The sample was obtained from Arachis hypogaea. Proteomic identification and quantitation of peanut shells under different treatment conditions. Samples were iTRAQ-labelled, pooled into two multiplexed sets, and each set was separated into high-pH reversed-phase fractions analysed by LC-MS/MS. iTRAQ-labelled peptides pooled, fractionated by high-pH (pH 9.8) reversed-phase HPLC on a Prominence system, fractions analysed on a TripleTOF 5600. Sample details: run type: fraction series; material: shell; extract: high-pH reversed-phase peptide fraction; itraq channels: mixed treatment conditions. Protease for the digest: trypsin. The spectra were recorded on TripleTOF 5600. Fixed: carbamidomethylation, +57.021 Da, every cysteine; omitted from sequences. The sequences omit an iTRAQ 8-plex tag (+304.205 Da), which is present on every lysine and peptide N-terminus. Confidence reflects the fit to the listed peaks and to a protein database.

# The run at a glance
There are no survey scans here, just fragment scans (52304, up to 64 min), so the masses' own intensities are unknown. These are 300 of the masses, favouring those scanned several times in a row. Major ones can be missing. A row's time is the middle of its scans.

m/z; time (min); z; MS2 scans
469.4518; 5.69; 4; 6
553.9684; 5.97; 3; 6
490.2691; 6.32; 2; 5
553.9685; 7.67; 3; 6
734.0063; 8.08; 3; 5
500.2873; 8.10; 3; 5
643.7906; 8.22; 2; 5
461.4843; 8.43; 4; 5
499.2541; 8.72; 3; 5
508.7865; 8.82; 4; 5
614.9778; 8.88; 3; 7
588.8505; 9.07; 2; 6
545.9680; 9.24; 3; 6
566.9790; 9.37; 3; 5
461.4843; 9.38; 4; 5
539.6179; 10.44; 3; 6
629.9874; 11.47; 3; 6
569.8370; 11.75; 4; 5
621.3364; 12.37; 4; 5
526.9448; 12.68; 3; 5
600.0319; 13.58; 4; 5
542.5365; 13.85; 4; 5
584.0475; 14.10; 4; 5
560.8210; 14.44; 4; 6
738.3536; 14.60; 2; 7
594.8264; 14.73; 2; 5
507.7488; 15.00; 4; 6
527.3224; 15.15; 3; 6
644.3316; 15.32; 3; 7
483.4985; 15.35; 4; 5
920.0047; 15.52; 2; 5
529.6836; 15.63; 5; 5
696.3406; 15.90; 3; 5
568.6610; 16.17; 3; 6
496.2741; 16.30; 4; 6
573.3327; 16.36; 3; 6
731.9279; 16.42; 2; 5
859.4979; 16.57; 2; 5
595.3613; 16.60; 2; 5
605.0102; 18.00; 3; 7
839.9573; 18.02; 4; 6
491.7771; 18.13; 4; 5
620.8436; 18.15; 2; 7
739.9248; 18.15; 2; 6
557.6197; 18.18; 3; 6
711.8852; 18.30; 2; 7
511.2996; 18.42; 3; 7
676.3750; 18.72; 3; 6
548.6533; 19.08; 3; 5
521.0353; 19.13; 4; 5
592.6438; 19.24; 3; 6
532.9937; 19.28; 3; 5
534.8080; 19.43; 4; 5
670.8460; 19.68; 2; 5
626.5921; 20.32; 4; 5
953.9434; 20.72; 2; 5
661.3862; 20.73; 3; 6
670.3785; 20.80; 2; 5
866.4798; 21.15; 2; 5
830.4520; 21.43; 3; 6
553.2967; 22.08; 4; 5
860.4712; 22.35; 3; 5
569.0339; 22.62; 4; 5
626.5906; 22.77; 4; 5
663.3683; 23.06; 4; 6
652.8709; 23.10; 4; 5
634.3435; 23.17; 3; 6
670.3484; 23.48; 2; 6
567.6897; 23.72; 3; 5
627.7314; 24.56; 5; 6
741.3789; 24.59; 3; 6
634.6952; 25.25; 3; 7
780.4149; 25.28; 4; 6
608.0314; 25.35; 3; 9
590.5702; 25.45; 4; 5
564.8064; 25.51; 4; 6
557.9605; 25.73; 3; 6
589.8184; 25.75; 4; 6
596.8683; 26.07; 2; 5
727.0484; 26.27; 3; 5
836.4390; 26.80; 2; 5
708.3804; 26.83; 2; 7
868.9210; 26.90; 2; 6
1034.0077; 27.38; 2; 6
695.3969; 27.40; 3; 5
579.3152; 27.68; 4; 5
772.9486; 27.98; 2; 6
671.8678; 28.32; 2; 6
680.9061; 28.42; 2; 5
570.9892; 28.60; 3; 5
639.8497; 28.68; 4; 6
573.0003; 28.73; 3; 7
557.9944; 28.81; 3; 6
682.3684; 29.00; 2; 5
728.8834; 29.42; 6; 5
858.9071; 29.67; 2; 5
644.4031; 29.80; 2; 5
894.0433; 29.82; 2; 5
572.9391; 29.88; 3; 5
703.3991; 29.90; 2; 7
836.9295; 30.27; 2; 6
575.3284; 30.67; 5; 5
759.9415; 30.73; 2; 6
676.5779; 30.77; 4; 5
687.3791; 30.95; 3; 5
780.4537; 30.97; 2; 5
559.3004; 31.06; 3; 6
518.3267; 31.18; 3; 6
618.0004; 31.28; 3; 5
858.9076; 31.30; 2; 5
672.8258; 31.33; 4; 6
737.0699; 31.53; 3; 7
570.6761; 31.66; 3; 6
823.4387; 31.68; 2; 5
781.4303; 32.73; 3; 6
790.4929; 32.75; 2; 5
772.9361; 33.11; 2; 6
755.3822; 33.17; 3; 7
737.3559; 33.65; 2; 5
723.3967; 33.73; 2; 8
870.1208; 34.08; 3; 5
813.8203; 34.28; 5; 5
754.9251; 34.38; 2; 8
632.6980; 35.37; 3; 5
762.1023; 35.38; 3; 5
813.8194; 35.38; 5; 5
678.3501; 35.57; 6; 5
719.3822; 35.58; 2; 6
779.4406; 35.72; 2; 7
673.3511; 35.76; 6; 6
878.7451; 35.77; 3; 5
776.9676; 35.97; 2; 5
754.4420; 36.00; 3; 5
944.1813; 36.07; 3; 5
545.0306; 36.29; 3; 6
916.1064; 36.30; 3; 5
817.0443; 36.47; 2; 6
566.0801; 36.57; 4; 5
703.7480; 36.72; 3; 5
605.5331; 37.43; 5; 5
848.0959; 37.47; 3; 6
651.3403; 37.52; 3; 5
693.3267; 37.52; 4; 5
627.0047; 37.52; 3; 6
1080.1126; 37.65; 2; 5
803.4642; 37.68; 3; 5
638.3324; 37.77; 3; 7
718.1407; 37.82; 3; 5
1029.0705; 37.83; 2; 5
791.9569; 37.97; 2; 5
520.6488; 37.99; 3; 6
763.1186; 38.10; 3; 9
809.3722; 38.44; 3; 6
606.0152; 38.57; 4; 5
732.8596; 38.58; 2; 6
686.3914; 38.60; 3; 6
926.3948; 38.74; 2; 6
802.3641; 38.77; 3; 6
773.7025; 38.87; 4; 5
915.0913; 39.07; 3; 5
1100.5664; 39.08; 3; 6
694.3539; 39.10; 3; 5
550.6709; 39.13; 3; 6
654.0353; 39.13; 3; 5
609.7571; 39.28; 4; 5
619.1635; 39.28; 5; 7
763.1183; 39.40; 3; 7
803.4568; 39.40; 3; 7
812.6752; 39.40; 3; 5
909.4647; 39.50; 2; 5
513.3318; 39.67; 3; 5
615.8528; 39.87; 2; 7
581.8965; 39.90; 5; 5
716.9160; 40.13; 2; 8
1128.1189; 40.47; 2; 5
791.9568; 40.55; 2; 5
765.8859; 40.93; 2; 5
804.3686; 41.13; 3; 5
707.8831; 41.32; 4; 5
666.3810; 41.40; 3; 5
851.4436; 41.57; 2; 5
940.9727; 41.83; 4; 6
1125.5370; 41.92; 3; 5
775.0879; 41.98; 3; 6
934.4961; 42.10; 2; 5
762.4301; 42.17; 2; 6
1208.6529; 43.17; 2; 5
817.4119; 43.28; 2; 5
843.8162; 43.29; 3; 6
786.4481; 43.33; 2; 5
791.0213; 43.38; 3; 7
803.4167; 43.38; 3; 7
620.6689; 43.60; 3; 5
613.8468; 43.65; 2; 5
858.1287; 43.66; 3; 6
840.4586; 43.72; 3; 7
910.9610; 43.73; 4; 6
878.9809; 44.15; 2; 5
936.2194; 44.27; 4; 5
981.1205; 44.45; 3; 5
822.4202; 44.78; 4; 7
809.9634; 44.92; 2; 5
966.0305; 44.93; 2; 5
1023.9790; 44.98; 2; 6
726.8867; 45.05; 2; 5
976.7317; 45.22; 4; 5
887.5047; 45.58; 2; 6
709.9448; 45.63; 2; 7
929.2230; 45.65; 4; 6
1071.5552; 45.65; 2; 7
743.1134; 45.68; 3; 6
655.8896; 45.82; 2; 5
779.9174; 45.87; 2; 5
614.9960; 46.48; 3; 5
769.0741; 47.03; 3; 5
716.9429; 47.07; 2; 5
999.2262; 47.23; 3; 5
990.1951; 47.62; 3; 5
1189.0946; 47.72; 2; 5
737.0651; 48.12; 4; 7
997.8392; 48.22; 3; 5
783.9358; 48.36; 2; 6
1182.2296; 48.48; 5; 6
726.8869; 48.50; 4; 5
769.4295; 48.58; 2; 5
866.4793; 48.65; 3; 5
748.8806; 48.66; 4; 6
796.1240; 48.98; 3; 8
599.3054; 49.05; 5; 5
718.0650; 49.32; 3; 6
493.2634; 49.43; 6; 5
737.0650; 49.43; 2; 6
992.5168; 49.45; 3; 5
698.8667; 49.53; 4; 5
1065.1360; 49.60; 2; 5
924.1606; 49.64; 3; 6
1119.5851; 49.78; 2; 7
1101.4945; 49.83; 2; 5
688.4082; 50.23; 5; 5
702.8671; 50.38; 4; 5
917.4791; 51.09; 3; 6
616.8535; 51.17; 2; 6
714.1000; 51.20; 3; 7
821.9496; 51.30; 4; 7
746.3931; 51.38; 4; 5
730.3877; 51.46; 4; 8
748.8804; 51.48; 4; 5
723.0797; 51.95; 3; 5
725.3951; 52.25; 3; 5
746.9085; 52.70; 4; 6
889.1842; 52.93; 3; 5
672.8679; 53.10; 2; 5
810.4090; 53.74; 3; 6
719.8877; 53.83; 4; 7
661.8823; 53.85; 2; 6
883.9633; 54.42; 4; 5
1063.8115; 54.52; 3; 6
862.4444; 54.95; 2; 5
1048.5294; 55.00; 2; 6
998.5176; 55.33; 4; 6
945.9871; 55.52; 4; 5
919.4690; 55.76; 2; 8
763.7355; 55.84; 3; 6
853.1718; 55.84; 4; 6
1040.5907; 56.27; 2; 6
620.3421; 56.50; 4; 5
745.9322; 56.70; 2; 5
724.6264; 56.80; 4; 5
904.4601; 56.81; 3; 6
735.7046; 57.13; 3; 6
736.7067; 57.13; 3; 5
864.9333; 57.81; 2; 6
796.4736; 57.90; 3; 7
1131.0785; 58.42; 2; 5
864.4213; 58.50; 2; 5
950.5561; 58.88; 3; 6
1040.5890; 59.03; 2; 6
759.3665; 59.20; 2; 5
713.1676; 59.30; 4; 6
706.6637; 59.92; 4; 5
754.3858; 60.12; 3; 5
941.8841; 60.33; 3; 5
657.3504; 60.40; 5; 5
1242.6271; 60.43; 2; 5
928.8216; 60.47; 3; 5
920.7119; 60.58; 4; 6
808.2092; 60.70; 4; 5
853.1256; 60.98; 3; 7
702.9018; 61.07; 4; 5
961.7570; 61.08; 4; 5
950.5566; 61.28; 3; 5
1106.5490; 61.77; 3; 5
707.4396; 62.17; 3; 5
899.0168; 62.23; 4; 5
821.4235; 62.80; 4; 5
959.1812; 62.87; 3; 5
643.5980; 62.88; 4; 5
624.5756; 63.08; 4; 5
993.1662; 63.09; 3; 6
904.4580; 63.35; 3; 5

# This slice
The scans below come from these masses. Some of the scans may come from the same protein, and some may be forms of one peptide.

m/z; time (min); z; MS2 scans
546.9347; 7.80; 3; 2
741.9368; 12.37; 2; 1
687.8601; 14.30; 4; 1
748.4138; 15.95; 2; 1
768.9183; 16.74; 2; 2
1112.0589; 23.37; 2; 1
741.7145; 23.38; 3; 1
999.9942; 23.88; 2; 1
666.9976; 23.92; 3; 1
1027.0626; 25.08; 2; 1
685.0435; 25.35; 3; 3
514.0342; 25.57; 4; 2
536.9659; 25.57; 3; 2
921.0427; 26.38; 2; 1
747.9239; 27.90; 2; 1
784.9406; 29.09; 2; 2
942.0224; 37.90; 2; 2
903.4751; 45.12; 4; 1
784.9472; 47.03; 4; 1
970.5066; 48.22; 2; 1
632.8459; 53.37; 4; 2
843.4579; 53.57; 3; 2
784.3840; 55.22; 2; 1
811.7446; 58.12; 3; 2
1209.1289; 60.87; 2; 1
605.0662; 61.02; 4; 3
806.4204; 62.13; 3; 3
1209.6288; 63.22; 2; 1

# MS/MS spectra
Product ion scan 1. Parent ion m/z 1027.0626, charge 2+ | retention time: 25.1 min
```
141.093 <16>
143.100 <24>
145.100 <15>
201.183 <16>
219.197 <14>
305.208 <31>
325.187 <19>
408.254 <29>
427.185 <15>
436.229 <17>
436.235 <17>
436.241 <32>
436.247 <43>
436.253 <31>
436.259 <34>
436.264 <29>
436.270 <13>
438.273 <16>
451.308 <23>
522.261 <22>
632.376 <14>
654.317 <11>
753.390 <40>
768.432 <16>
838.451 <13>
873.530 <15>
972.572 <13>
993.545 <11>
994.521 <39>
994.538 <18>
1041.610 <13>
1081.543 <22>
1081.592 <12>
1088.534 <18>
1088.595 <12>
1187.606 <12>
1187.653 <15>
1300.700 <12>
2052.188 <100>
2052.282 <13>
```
Marked peaks: internal-PVQ at 325.19; a1 at 408.25; b1 at 436.25; internal-PVQL at 438.27; b3 at 632.38; y4 at 768.43; b5 at 873.53; b6 at 972.57; y6 at 994.52; b7-18 at 1041.61; y7 at 1081.54
ID: MPVQLVSPEGEMK
How sure: 0.99
Runners-up: nothing close

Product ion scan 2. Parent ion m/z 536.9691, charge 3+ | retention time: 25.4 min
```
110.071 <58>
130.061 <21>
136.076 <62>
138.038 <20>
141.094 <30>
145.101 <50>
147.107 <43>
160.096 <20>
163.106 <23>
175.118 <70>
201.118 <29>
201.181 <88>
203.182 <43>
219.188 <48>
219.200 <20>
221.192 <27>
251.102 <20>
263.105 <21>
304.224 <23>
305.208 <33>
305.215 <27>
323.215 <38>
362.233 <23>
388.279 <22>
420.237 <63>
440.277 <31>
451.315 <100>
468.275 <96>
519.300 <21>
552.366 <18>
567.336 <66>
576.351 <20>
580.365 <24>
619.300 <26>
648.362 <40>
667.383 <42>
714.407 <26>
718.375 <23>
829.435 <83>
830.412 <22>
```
Marked peaks: Y immonium at 136.08; whole tag at 305.21; a1 at 440.28; y1 at 451.32; b1 at 468.28; b2 at 567.34; y2 at 580.37; y3 at 667.38; b3 at 714.41; b4 at 829.44
ID: YVFDLSEK
How sure: 0.99
Runners-up: nothing close

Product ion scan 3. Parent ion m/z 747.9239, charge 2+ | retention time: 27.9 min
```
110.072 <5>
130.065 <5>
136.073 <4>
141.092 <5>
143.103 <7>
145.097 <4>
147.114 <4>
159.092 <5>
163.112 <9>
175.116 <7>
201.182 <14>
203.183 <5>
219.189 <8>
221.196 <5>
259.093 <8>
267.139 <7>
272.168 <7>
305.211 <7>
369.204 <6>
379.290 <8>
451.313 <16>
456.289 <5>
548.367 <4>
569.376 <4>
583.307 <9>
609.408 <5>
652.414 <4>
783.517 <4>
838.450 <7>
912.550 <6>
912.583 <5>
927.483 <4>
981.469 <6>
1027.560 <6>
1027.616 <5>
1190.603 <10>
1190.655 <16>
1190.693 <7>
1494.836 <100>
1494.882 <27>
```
Marked peaks: Y immonium at 136.07; y1 at 175.12; y2 at 272.17; whole tag at 305.21; y4 at 456.29; y5 at 569.38; b2 at 583.31; y7 at 783.52; y8 at 912.55; y9 at 1027.56; precursor at 1494.84
ID: YDETILAIPR
How sure: 0.90
Runners-up: nothing close

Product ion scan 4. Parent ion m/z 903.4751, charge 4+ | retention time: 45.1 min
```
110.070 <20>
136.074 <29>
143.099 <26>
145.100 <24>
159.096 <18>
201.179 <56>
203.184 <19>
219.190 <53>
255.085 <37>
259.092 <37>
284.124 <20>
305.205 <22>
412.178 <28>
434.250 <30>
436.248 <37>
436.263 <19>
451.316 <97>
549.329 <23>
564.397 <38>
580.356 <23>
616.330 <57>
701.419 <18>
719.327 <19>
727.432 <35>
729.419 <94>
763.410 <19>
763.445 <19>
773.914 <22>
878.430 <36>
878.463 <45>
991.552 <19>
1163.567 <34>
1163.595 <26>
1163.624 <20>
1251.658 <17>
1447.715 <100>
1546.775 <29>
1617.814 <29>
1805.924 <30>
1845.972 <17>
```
Marked peaks: H immonium at 110.07; Y immonium at 136.07; internal-PGE at 284.12; internal-PGEQ at 412.18; y1 at 451.32; y2 at 580.36; b3 at 616.33; a4 at 701.42; y3 at 727.43; b4 at 729.42; b11(2+) at 773.91; y8 at 1251.66; b10 at 1447.72; b11 at 1546.78; b12 at 1617.81; precursor(2+) at 1805.92; b14 at 1845.97
ID: SSHLPLTEYDVALDAESLNPGEQIFEK
How sure: 0.90
Runners-up: nothing close

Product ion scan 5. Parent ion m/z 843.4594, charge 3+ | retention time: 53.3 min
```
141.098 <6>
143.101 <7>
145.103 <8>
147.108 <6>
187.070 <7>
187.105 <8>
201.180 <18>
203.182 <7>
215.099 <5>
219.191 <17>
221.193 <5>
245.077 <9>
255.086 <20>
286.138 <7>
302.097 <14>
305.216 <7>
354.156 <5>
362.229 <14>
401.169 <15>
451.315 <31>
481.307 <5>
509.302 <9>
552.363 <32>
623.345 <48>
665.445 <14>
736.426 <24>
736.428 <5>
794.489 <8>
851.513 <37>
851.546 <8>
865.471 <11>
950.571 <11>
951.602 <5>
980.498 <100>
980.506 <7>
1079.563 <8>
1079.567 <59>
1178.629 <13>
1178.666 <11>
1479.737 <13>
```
Marked peaks: internal-GE at 187.07; internal-ED at 245.08; internal-VGE at 286.14; internal-GED at 302.10; b1 at 362.23; internal-VGED at 401.17; y1 at 451.32; a2 at 481.31; b2 at 509.30; y2 at 552.36; b3 at 623.35; y3 at 665.45; b4 at 736.43; y4 at 794.49; y5 at 851.51; b5 at 865.47; y6 at 950.57; b6 at 980.50; b7 at 1079.57; b8 at 1178.63; b11 at 1479.74
ID: GFNIEDVVGEDVVGELTK
How sure: 0.99
Runners-up: nothing close

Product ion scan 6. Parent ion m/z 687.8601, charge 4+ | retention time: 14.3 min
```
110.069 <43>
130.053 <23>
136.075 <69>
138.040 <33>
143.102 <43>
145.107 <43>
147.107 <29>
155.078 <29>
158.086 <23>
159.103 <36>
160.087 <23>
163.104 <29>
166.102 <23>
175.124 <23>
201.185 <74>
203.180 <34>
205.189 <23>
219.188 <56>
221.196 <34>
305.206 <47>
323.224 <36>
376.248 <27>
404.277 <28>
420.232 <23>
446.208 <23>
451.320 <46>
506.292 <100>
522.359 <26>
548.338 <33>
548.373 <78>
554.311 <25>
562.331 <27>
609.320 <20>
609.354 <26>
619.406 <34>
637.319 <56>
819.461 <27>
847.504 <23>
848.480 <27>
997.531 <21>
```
Marked peaks: H immonium at 110.07; Y immonium at 136.08; internal-PGYQ at 446.21; y1 at 451.32; b2 at 506.29; y2 at 548.37; y3 at 619.41; b3 at 637.32
ID: SNMPLPGYQTTNEGTPHAPK
How sure: 0.90
Runners-up: nothing close

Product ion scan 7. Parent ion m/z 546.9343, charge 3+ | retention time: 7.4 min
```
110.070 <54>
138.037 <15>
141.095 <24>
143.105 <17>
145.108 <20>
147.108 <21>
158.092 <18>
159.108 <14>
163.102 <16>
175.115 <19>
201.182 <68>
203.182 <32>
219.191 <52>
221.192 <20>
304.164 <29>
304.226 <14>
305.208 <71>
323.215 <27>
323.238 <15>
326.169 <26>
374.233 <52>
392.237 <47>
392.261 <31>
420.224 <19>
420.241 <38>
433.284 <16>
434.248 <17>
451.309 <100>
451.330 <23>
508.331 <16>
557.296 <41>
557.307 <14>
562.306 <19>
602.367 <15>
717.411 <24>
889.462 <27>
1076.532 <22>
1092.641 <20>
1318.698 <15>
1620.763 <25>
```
Marked peaks: none
ID: no peptide assigned

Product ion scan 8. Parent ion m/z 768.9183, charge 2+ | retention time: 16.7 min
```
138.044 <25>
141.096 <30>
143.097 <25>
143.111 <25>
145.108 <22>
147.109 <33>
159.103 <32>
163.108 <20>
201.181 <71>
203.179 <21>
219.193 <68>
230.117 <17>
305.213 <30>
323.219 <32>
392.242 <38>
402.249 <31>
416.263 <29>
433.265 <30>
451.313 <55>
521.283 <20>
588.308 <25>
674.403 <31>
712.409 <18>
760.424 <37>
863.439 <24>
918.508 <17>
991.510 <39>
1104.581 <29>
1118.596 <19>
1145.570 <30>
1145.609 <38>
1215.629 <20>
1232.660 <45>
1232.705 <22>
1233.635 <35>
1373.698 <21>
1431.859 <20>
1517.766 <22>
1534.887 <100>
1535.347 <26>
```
Marked peaks: whole tag at 305.21; y3 at 402.25; b1 at 433.27; y5 at 588.31; b3 at 674.40; precursor-17(2+) at 760.42; y7 at 863.44; y8 at 991.51; y9 at 1104.58; b7-17 at 1118.60
ID: QLQFQADINR
How sure: 0.98
Runners-up: nothing close

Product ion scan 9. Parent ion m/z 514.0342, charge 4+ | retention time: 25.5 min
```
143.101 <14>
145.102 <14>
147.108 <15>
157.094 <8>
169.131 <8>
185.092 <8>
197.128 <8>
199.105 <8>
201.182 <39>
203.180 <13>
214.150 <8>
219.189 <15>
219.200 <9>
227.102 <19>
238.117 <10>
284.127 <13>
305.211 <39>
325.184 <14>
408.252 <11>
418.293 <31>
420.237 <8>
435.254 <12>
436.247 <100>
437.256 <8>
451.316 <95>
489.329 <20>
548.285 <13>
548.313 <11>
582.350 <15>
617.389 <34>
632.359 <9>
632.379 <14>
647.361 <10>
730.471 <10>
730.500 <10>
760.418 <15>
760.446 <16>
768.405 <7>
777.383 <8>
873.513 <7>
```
The same neutral mass as scan 1, in a different charge state and at about the same time. The peaks in common include scan 1's b1, b3 and b5.
Marked peaks: whole tag at 305.21; internal-PVQ at 325.18; a1 at 408.25; b1 at 436.25; y1 at 451.32; y2 at 582.35; b3 at 632.38; y9(2+) at 647.36; b4 at 760.45; b5 at 873.51
ID: MPVQLVSPEGEMK
How sure: 0.99
Runners-up: nothing close

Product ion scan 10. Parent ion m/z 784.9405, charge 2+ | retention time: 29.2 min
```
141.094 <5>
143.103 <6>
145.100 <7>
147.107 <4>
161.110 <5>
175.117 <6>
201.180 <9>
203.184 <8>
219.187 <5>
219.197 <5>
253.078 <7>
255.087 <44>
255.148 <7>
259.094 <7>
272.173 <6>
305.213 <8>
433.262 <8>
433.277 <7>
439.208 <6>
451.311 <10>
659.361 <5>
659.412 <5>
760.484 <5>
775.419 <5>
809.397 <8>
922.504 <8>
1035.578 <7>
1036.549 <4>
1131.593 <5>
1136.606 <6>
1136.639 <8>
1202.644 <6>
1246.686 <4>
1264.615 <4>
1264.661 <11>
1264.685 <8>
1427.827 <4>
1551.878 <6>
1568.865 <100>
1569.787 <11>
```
Marked peaks: y1 at 175.12; y2-17 at 255.15; y2 at 272.17; whole tag at 305.21; b1 at 433.28; b4 at 760.48; y7 at 809.40; y9 at 1035.58; y10 at 1136.61
ID: QTLLFSATMPR
How sure: 0.90
Runners-up: nothing close

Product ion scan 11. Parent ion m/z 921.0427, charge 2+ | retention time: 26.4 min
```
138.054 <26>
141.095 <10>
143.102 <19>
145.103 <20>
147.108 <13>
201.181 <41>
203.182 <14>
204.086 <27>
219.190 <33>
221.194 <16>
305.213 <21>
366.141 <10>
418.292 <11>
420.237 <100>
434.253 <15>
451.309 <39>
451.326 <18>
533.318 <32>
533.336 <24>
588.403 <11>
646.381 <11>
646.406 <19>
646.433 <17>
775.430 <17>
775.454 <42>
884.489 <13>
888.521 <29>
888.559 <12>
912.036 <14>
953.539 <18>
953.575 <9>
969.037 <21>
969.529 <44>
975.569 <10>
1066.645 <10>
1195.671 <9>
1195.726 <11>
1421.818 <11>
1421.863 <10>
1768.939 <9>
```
Marked peaks: whole tag at 305.21; b1 at 420.24; y1 at 451.33; b2 at 533.32; y9-17(2+) at 646.38; b3 at 646.41; b4 at 775.45; b5 at 888.52; precursor-18(2+) at 912.04; y6 at 953.54; b6 at 975.57; y7 at 1066.65; y8 at 1195.67; y10 at 1421.86
ID: DILEISNTSLK
How sure: 0.99
Runners-up: nothing close

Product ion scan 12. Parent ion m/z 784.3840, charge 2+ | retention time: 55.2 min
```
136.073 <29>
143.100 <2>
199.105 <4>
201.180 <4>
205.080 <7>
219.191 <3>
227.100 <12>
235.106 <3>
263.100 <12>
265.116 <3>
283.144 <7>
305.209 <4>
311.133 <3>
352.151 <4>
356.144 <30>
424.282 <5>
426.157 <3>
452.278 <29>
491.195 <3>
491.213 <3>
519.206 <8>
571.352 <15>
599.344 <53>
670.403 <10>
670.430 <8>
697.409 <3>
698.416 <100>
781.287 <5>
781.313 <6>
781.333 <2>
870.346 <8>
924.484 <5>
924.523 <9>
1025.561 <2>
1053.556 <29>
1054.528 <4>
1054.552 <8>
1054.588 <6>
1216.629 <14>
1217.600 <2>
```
Marked peaks: Y immonium at 136.07; internal-PE-28 at 199.11; y2 at 205.08; internal-PE at 227.10; internal-FD-28 at 235.11; internal-FD at 263.10; whole tag at 305.21; y3 at 352.15; internal-PEE at 356.14; a1 at 424.28; b1 at 452.28; internal-PEEY at 519.21; a2 at 571.35; b2 at 599.34; a3 at 670.43; b3 at 698.42; y7 at 870.35; b5 at 924.52; a6 at 1025.56; b6 at 1053.56; b6 M+1 at 1054.55; b7 at 1216.63
ID: FFVPEEYFDA
How sure: 0.99
Runners-up: nothing close

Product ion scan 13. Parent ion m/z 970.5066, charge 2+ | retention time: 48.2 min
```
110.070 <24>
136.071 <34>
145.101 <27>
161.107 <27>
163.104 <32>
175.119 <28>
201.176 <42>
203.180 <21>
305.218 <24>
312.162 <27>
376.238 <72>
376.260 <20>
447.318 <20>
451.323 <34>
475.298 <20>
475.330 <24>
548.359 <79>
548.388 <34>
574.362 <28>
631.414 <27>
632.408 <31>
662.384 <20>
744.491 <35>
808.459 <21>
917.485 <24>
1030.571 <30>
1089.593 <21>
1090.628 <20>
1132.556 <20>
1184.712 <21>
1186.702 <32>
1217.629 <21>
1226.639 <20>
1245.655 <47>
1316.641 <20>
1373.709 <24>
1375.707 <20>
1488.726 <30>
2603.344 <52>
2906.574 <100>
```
Marked peaks: none
ID: not identified

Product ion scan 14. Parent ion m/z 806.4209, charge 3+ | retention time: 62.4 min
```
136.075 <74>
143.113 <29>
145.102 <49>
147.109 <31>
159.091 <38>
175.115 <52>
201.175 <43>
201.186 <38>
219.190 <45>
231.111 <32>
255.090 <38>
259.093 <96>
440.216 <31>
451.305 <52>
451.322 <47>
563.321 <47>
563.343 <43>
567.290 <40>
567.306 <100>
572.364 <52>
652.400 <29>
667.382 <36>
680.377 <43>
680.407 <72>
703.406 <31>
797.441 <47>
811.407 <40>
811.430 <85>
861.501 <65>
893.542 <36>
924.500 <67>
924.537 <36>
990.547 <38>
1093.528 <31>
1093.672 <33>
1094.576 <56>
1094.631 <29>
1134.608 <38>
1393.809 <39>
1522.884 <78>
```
Marked peaks: y5 at 563.32; b2 at 567.31; a3 at 652.40; b4 at 811.43; y8 at 861.50; b5 at 924.50; y9 at 990.55; y11 at 1134.61
ID: FDLMLLDMGSEGQLAGLFR
How sure: 0.90
Runners-up: nothing close

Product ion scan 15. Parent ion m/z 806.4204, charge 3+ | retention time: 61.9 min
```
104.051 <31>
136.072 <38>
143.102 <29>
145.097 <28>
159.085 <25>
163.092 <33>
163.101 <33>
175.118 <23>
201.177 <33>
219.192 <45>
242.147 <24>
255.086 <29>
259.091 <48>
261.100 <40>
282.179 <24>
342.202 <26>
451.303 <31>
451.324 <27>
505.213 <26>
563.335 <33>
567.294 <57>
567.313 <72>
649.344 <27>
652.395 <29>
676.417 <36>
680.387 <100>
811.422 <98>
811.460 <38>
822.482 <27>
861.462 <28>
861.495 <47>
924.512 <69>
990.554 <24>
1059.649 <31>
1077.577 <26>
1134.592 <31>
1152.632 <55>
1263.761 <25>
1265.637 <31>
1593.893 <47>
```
Same precursor as scan 14 and at about the same time. The peaks in common include scan 14's b2, b4, b5, y5, y8, y9 and y11.
Marked peaks: M immonium at 104.05; y1 at 175.12; internal-LLD at 342.20; y5 at 563.34; b2 at 567.31; a3 at 652.40; y6 at 676.42; b3 at 680.39; b4 at 811.42; y8 at 861.50; b5 at 924.51; y9 at 990.55; y10 at 1077.58; y11 at 1134.59; b7 at 1152.63; y12 at 1265.64
ID: FDLMLLDMGSEGQLAGLFR
How sure: 0.99
Runners-up: nothing close

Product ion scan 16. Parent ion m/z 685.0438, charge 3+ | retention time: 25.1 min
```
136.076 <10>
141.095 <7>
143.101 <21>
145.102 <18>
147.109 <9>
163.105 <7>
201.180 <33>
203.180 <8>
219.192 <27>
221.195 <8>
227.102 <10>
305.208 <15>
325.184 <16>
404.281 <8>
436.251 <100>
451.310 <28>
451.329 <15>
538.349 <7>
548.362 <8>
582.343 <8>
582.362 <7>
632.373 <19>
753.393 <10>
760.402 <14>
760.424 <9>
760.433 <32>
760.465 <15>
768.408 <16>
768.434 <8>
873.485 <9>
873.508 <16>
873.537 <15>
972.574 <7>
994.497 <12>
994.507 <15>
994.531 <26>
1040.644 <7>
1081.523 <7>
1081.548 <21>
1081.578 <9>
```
The same neutral mass as scan 1, in a different charge state and at about the same time. Shared peaks include scan 1's b1, b3, b6, y4, y6 and y7.
Marked peaks: internal-PVQ at 325.18; b1 at 436.25; y1 at 451.31; y2 at 582.36; b3 at 632.37; b4 at 760.43; y4 at 768.43; b5 at 873.51; b6 at 972.57; y6 at 994.51; y7 at 1081.55
ID: MPVQLVSPEGEMK
How sure: 0.99
Runners-up: nothing close

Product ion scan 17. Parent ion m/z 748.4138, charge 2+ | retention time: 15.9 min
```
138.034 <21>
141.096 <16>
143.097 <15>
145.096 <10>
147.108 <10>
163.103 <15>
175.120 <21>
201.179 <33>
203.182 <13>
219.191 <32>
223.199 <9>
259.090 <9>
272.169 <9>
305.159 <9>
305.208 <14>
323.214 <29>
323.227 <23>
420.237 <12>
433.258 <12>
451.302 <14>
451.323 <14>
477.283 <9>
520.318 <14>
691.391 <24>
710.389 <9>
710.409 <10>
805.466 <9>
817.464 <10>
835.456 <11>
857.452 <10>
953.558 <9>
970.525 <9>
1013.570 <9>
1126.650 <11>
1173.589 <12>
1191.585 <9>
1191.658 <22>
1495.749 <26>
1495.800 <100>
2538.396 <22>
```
Marked peaks: y1 at 175.12; y2-17 at 305.16; y6 at 691.39
ID: QSVADANIAFR
How sure: 0.60
Runners-up: something else (0.40)

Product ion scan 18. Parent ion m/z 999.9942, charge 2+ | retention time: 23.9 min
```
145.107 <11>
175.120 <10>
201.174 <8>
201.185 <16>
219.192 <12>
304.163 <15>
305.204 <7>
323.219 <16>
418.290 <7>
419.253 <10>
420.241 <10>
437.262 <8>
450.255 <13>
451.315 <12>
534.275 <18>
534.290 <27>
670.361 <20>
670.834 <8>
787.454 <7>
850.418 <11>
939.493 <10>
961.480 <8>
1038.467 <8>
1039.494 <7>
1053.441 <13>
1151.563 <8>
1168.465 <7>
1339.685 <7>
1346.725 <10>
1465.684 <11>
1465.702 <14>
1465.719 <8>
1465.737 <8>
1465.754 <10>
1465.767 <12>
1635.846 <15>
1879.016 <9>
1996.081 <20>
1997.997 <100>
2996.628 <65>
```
Marked peaks: y1 at 175.12; b1 at 419.25; y3 at 450.26; b2 at 534.29; y7 at 850.42; y9 at 1038.47; y10 at 1151.56; y13 at 1465.70
ID: NN(deam)GWAISTPTSDQFR
How sure: 0.85
Runners-up: N(deam)NGWAISTPTSDQFR (0.15)
Localization is not certain.

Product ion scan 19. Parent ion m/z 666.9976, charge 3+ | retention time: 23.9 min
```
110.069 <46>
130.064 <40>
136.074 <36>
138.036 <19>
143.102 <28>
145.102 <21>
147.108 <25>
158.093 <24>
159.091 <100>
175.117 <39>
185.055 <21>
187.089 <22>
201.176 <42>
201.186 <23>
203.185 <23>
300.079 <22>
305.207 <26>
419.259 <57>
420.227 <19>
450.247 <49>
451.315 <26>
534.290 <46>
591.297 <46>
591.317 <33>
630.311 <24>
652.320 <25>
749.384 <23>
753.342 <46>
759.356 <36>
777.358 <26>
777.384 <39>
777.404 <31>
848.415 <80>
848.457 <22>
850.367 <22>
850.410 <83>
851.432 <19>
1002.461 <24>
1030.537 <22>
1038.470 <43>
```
Same neutral mass as scan 18, at another charge and at about the same time. Recurring here: that scan's b1, b2, y1, y3, y7 and y9.
Marked peaks: y1-17 at 158.09; W immonium at 159.09; y1 at 175.12; b1 at 419.26; y3 at 450.25; b2 at 534.29; b3 at 591.30; a4 at 749.38; y6 at 753.34; b4 at 777.38; b5 at 848.42; y7 at 850.41; b7-18 at 1030.54; y9 at 1038.47
ID: NN(deam)GWAISTPTSDQFR
How sure: 0.95
Runners-up: nothing close

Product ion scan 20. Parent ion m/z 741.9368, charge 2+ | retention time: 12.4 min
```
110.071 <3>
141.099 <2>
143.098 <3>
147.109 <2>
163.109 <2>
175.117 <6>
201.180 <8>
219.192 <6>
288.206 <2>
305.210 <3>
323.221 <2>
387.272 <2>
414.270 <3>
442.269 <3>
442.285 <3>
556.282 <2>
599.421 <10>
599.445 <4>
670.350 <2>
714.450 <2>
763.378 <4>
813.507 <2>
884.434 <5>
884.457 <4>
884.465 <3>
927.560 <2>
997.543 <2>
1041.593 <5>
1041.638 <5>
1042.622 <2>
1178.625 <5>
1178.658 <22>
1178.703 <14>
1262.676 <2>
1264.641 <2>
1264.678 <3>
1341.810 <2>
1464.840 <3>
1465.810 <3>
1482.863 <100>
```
Marked peaks: H immonium at 110.07; y1 at 175.12; y2 at 288.21; whole tag at 305.21; y3 at 387.27; a1 at 414.27; b1 at 442.27; y5 at 599.42; b3 at 670.35; y6 at 714.45; y7 at 813.51; b5 at 884.46; y8 at 927.56; b6 at 997.54; y9 at 1041.59; b8-17 at 1178.66; precursor at 1482.86
ID: HNNVDIVVIR
How sure: 0.99
Runners-up: nothing close

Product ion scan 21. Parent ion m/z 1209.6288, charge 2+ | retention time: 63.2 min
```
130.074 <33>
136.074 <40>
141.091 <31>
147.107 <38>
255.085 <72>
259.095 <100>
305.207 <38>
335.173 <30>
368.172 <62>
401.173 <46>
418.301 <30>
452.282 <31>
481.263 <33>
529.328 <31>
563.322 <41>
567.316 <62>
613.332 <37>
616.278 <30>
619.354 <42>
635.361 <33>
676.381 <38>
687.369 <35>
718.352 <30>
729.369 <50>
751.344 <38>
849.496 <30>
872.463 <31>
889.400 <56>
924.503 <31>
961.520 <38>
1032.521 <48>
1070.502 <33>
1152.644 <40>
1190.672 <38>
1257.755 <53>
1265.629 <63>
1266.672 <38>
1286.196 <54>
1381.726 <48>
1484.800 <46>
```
Marked peaks: b1 at 452.28; y5 at 563.32; b2 at 567.32; b5 at 924.50; b7 at 1152.64; y12 at 1265.63
ID: FDLMLLDMGSEGQLAGLFR isolated at M+1
How sure: 0.80
Runners-up: something else (0.20)

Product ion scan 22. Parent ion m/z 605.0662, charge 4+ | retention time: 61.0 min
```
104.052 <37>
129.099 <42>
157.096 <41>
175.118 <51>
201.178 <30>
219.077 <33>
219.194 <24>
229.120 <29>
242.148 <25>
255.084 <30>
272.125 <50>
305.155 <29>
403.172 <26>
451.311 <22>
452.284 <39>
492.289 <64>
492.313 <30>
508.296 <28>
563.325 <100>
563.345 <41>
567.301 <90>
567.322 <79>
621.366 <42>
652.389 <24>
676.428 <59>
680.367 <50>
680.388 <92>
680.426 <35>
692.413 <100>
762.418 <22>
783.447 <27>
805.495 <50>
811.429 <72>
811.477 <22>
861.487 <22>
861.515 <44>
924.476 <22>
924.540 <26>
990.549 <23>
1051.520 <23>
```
The same neutral mass as scan 15, in a different charge state. Shared peaks include that scan's b2, b3, b4, y1, y5, y8 and y9.
Marked peaks: M immonium at 104.05; y1 at 175.12; internal-LAG at 242.15; y2-17 at 305.16; b1 at 452.28; y4 at 492.29; y5 at 563.33; b2 at 567.30; a3 at 652.39; b3 at 680.39; b4 at 811.43; y8 at 861.49; y9 at 990.55
ID: FDLMLLDMGSEGQLAGLFR
How sure: 0.99
Runners-up: nothing close

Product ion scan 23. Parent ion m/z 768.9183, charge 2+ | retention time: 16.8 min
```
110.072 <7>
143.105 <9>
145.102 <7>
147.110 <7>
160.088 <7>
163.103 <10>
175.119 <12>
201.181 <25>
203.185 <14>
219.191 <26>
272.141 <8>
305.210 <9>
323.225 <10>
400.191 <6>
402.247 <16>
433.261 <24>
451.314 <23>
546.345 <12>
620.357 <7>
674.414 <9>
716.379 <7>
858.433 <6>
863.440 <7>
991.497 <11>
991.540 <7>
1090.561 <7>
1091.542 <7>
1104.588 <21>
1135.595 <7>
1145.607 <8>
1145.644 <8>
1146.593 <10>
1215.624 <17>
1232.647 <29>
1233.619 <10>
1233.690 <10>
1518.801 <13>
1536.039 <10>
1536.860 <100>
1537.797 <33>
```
The same precursor as scan 8 and at about the same time. Recurring here: that scan's b3, y3, y7, y8 and y9.
Marked peaks: y1 at 175.12; y3 at 402.25; b3 at 674.41; y6 at 716.38; y7 at 863.44; y8 at 991.50; y9 at 1104.59; b7 at 1135.60
ID: QLQFQADINR
How sure: 0.99
Runners-up: nothing close

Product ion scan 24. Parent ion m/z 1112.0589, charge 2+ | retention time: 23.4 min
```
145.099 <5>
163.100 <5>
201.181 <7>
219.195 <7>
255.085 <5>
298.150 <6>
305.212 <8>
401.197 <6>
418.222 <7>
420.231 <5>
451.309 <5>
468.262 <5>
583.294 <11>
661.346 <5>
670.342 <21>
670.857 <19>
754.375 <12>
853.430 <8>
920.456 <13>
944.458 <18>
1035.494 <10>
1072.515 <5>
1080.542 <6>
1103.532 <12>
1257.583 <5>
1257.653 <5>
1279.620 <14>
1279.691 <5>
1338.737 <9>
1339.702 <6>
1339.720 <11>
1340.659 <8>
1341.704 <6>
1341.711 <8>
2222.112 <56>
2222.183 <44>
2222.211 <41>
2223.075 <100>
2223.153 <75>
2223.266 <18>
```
Marked peaks: whole tag at 305.21; b2 at 583.29; b4 at 754.38; b5 at 853.43; y9 at 944.46; y10 at 1072.52; b7 at 1080.54; precursor-17(2+) at 1103.53; y12 at 1257.58
ID: YDGNVINAQPWGSGGEVR
How sure: 0.90
Runners-up: nothing close

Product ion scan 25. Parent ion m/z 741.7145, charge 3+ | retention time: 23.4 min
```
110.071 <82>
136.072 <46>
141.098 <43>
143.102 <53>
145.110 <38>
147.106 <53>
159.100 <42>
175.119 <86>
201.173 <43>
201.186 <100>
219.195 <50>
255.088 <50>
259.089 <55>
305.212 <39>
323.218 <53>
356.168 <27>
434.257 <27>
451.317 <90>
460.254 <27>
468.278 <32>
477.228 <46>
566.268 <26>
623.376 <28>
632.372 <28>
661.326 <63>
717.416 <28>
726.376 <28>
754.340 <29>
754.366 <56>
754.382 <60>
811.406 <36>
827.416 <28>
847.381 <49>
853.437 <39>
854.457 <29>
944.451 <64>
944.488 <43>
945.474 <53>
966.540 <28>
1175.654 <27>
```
Same neutral mass as scan 24, in a different charge state and at about the same time. The peaks in common include scan 24's b4, b5 and y9.
Marked peaks: y1 at 175.12; whole tag at 305.21; y4 at 460.25; b1 at 468.28; y7 at 661.33; y14-18(2+) at 726.38; b4 at 754.37; b5 at 853.44; y9 at 944.45
ID: YDGNVINAQPWGSGGEVR
How sure: 0.90
Runners-up: nothing close

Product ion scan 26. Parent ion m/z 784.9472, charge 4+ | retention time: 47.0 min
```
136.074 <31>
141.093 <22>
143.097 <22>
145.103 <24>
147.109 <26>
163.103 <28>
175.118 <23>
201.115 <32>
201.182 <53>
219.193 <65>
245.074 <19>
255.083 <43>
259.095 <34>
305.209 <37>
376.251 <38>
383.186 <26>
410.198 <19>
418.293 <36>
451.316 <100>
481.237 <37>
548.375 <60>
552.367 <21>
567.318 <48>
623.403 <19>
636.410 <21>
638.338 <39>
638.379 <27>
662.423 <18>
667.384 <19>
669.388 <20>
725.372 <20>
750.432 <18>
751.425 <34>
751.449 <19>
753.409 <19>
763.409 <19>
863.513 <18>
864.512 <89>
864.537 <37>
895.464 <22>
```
Marked peaks: y1 at 451.32; internal-PPGTGA at 481.24; y2 at 552.37; b2 at 567.32; y3 at 623.40; b3 at 638.34; b4 at 751.43; b5 at 864.51
ID: FDAILPPGTGAIMAVGSSQPTVVATK
How sure: 0.90
Runners-up: nothing close

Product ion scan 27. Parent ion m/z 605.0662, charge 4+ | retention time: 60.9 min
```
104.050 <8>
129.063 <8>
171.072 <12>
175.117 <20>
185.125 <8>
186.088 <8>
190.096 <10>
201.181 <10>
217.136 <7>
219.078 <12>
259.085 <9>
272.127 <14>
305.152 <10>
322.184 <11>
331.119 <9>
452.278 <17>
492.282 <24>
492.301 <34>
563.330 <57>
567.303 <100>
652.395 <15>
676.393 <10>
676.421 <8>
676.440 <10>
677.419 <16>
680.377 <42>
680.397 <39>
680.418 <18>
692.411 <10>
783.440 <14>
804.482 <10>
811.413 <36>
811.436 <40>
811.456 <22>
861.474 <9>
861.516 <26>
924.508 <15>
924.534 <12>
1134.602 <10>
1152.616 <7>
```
The same precursor as scan 22 and at about the same time. The peaks in common include that scan's b1, b2, b3, b4, y1, y4 and y5.
Marked peaks: y1 at 175.12; internal-GQ at 186.09; y2 at 322.18; b1 at 452.28; y4 at 492.30; y5 at 563.33; b2 at 567.30; a3 at 652.40; y6 at 676.42; b3 at 680.40; a4 at 783.44; y7 at 804.48; b4 at 811.44; b5 at 924.51; y11 at 1134.60; b7 at 1152.62
ID: FDLMLLDMGSEGQLAGLFR
How sure: 0.99
Runners-up: nothing close

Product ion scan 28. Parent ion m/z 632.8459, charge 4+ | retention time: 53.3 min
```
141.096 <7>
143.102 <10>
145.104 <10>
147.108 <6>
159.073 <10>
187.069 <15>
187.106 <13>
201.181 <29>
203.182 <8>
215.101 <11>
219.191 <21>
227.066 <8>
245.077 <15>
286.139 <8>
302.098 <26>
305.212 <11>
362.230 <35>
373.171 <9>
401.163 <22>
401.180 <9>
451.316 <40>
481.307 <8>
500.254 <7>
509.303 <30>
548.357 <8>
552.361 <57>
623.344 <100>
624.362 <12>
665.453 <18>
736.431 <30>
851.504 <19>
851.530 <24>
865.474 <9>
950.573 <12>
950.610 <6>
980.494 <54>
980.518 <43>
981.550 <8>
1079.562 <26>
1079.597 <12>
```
The same neutral mass as scan 5, at another charge and at about the same time. Recurring here: that scan's b5, b6, b7, y1, y2, y3, y5 and y6.
Marked peaks: internal-GE at 187.07; internal-DV-28 at 187.11; internal-DV at 215.10; internal-ED-18 at 227.07; internal-ED at 245.08; internal-VGE at 286.14; internal-GED at 302.10; whole tag at 305.21; b1 at 362.23; internal-VGED at 401.16; y1 at 451.32; a2 at 481.31; b2 at 509.30; y2 at 552.36; b3 at 623.34; y3 at 665.45; b4 at 736.43; y5 at 851.50; b5 at 865.47; y6 at 950.57; b6 at 980.49; b7 at 1079.56
ID: GFNIEDVVGEDVVGELTK
How sure: 0.99
Runners-up: nothing close

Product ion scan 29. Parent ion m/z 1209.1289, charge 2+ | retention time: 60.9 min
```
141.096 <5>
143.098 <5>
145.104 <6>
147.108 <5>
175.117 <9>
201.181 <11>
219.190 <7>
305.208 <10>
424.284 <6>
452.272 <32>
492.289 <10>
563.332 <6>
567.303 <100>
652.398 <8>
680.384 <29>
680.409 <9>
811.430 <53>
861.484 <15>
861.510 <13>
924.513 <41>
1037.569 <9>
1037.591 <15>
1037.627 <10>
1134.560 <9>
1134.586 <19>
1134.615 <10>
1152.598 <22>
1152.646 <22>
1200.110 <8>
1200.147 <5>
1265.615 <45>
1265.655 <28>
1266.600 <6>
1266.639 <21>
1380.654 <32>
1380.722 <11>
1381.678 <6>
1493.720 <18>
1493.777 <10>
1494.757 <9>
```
The same neutral mass as scan 14, in a different charge state, but 2 min earlier. The peaks in common include scan 14's b2, b4, b5, y5, y8 and y11.
Marked peaks: y1 at 175.12; whole tag at 305.21; a1 at 424.28; b1 at 452.27; y4 at 492.29; y5 at 563.33; b2 at 567.30; a3 at 652.40; b3 at 680.38; b4 at 811.43; y8 at 861.48; b5 at 924.51; b6 at 1037.59; y11 at 1134.59; b7-18 at 1134.62; b7 at 1152.65; precursor-18(2+) at 1200.11; y12 at 1265.62; b8-18 at 1265.66; y13 at 1380.65; y14 at 1493.72
ID: FDLMLLDMGSEGQLAGLFR
How sure: 0.99
Runners-up: nothing close

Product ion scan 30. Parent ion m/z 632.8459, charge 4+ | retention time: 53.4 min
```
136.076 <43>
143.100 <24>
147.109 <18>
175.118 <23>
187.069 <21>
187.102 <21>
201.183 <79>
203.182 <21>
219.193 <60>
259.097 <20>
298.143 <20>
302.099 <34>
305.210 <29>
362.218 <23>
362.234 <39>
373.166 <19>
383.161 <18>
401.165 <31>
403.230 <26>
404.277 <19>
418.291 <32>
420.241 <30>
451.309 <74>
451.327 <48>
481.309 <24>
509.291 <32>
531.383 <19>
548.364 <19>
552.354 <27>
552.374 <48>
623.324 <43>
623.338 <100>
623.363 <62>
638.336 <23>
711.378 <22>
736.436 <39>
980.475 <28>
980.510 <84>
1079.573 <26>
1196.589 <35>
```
Same precursor as scan 28 and at about the same time. The peaks in common include that scan's b1, b3, b4, b6, b7, y1 and y2.
Marked peaks: internal-GED at 302.10; b1 at 362.23; y1 at 451.33; a2 at 481.31; y2 at 552.37; b3 at 623.34; b4 at 736.44; b6 at 980.51; b7 at 1079.57
ID: GFNIEDVVGEDVVGELTK
How sure: 0.90
Runners-up: nothing close

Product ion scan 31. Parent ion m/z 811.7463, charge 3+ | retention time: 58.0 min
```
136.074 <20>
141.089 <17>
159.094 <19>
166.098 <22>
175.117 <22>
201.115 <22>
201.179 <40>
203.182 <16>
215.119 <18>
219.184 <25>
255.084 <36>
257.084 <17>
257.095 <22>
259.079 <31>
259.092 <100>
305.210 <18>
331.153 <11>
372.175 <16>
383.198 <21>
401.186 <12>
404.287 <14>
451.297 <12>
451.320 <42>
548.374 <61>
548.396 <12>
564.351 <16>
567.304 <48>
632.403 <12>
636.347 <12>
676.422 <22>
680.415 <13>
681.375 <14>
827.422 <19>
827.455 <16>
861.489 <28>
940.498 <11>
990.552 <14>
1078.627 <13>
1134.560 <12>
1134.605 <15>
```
Compared with scan 29, this peptide measures about 15.97 Da heavier. Shared peaks include that scan's b2, y1, y8 and y11. Moved by the same mass: that scan's b4 to 827.42, b5 to 940.50.
Marked peaks: y1 at 175.12; whole tag at 305.21; b2 at 567.30; y6 at 676.42; b4 at 827.42; y8 at 861.49; b5 at 940.50; y9 at 990.55; y11 at 1134.61
ID: FDLM(ox)LLDMGSEGQLAGLFR
How sure: 0.90
Runners-up: nothing close

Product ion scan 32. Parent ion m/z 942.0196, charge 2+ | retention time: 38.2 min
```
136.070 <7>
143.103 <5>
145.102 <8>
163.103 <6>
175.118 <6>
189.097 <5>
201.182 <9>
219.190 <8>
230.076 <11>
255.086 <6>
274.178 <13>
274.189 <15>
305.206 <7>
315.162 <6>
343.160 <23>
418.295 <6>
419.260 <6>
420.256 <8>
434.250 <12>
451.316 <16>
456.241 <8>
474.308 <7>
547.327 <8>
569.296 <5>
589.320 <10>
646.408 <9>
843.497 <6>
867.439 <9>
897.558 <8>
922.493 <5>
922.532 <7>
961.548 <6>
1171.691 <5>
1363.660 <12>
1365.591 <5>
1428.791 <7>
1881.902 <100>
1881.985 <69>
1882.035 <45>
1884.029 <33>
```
Marked peaks: y1 at 175.12; y2 at 274.19; b1 at 434.25; b3 at 646.41; y8 at 922.49; b6 at 961.55
ID: ELVTVDGYTVLDVR
How sure: 0.85
Runners-up: something else (0.15)

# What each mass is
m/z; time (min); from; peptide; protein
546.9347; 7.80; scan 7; unknown; -
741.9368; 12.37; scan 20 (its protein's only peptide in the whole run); HNNVDIVVIR; Isopropylmalate dehydrogenase-like domain-containing protein (A0A444WUX6) (rests on one peptide)
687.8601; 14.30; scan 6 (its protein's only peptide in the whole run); SNMPLPGYQTTNEGTPHAPK; DRBM domain-containing protein (A0A444ZVY1) (rests on one peptide)
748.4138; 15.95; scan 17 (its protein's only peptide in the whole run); QSVADANIAFR (uncertain); 5'-nucleotidase (A0A444XRX0), if the peptide is right (rests on one peptide)
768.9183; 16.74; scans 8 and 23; QLQFQADINR; SET domain-containing protein (A0A445B0J6)
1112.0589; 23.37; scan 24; YDGNVINAQPWGSGGEVR; SET domain-containing protein (A0A445B0J6)
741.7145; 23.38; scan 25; YDGNVINAQPWGSGGEVR; SET domain-containing protein (A0A445B0J6)
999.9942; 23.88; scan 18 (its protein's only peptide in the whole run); NN(deam)GWAISTPTSDQFR (site uncertain); 3-methyl-2-oxobutanoate dehydrogenase (2-methylpropanoyl-transferring) (A0A445B508) (rests on one peptide)
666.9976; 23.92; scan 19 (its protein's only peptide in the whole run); NN(deam)GWAISTPTSDQFR; 3-methyl-2-oxobutanoate dehydrogenase (2-methylpropanoyl-transferring) (A0A445B508) (rests on one peptide)
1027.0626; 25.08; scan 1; MPVQLVSPEGEMK; Probable 6-phosphogluconolactonase (A0A445BSF3)
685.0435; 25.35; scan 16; MPVQLVSPEGEMK; Probable 6-phosphogluconolactonase (A0A445BSF3)
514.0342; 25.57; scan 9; MPVQLVSPEGEMK; Probable 6-phosphogluconolactonase (A0A445BSF3)
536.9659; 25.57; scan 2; YVFDLSEK; Probable 6-phosphogluconolactonase (A0A445BSF3)
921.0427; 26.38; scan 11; DILEISNTSLK; Phosphotransferase (A0A445A368)
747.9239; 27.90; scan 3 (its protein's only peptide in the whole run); YDETILAIPR; Uncharacterized protein (A0A445CSF7) (rests on one peptide)
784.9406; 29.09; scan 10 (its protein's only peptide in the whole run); QTLLFSATMPR; RNA helicase (A0A445CMR5) (rests on one peptide)
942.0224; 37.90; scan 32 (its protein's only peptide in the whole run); ELVTVDGYTVLDVR; Rhodanese domain-containing protein (A0A444YHD9) (rests on one peptide)
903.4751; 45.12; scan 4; SSHLPLTEYDVALDAESLNPGEQIFEK; Phosphotransferase (A0A445A368)
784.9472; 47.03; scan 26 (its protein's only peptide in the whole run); FDAILPPGTGAIMAVGSSQPTVVATK; Dihydrolipoamide acetyltransferase component of pyruvate dehydrogenase complex (A0A444XTX5) (rests on one peptide)
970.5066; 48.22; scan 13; unknown; -
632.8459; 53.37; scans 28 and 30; GFNIEDVVGEDVVGELTK; Phosphotransferase (A0A445A368)
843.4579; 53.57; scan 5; GFNIEDVVGEDVVGELTK; Phosphotransferase (A0A445A368)
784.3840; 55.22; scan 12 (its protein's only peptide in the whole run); FFVPEEYFDA; PARP-type domain-containing protein (A0A445A3N7) (rests on one peptide)
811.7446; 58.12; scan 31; FDLM(ox)LLDMGSEGQLAGLFR; Probable 6-phosphogluconolactonase (A0A445BSF3)
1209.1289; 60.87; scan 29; FDLMLLDMGSEGQLAGLFR; Probable 6-phosphogluconolactonase (A0A445BSF3)
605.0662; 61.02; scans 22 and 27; FDLMLLDMGSEGQLAGLFR; Probable 6-phosphogluconolactonase (A0A445BSF3)
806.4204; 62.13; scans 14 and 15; FDLMLLDMGSEGQLAGLFR; Probable 6-phosphogluconolactonase (A0A445BSF3)
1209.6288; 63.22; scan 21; FDLMLLDMGSEGQLAGLFR isolated at M+1 (uncertain); Probable 6-phosphogluconolactonase (A0A445BSF3), if the peptide is right

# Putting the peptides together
- Scans 1, 2, 9, 14, 15, 16, 22, 27, 29 and 31: 3 peptides of Probable 6-phosphogluconolactonase (Ahy_A08g037935, A0A445BSF3). These scans cover residues 92-99, 212-230 and 296-308 of its 323 residues. Scan 21 may belong here too.
- Scans 4, 5, 11, 28 and 30: 3 peptides of Phosphotransferase (Ahy_B03g066102, A0A445A368). These scans cover residues 196-213, 290-316 and 380-390 of its 498 residues.
- Scans 8, 23, 24 and 25: 2 peptides of SET domain-containing protein (Ahy_A10g046798, A0A445B0J6). These scans cover residues 74-83 and 265-282 of its 450 residues.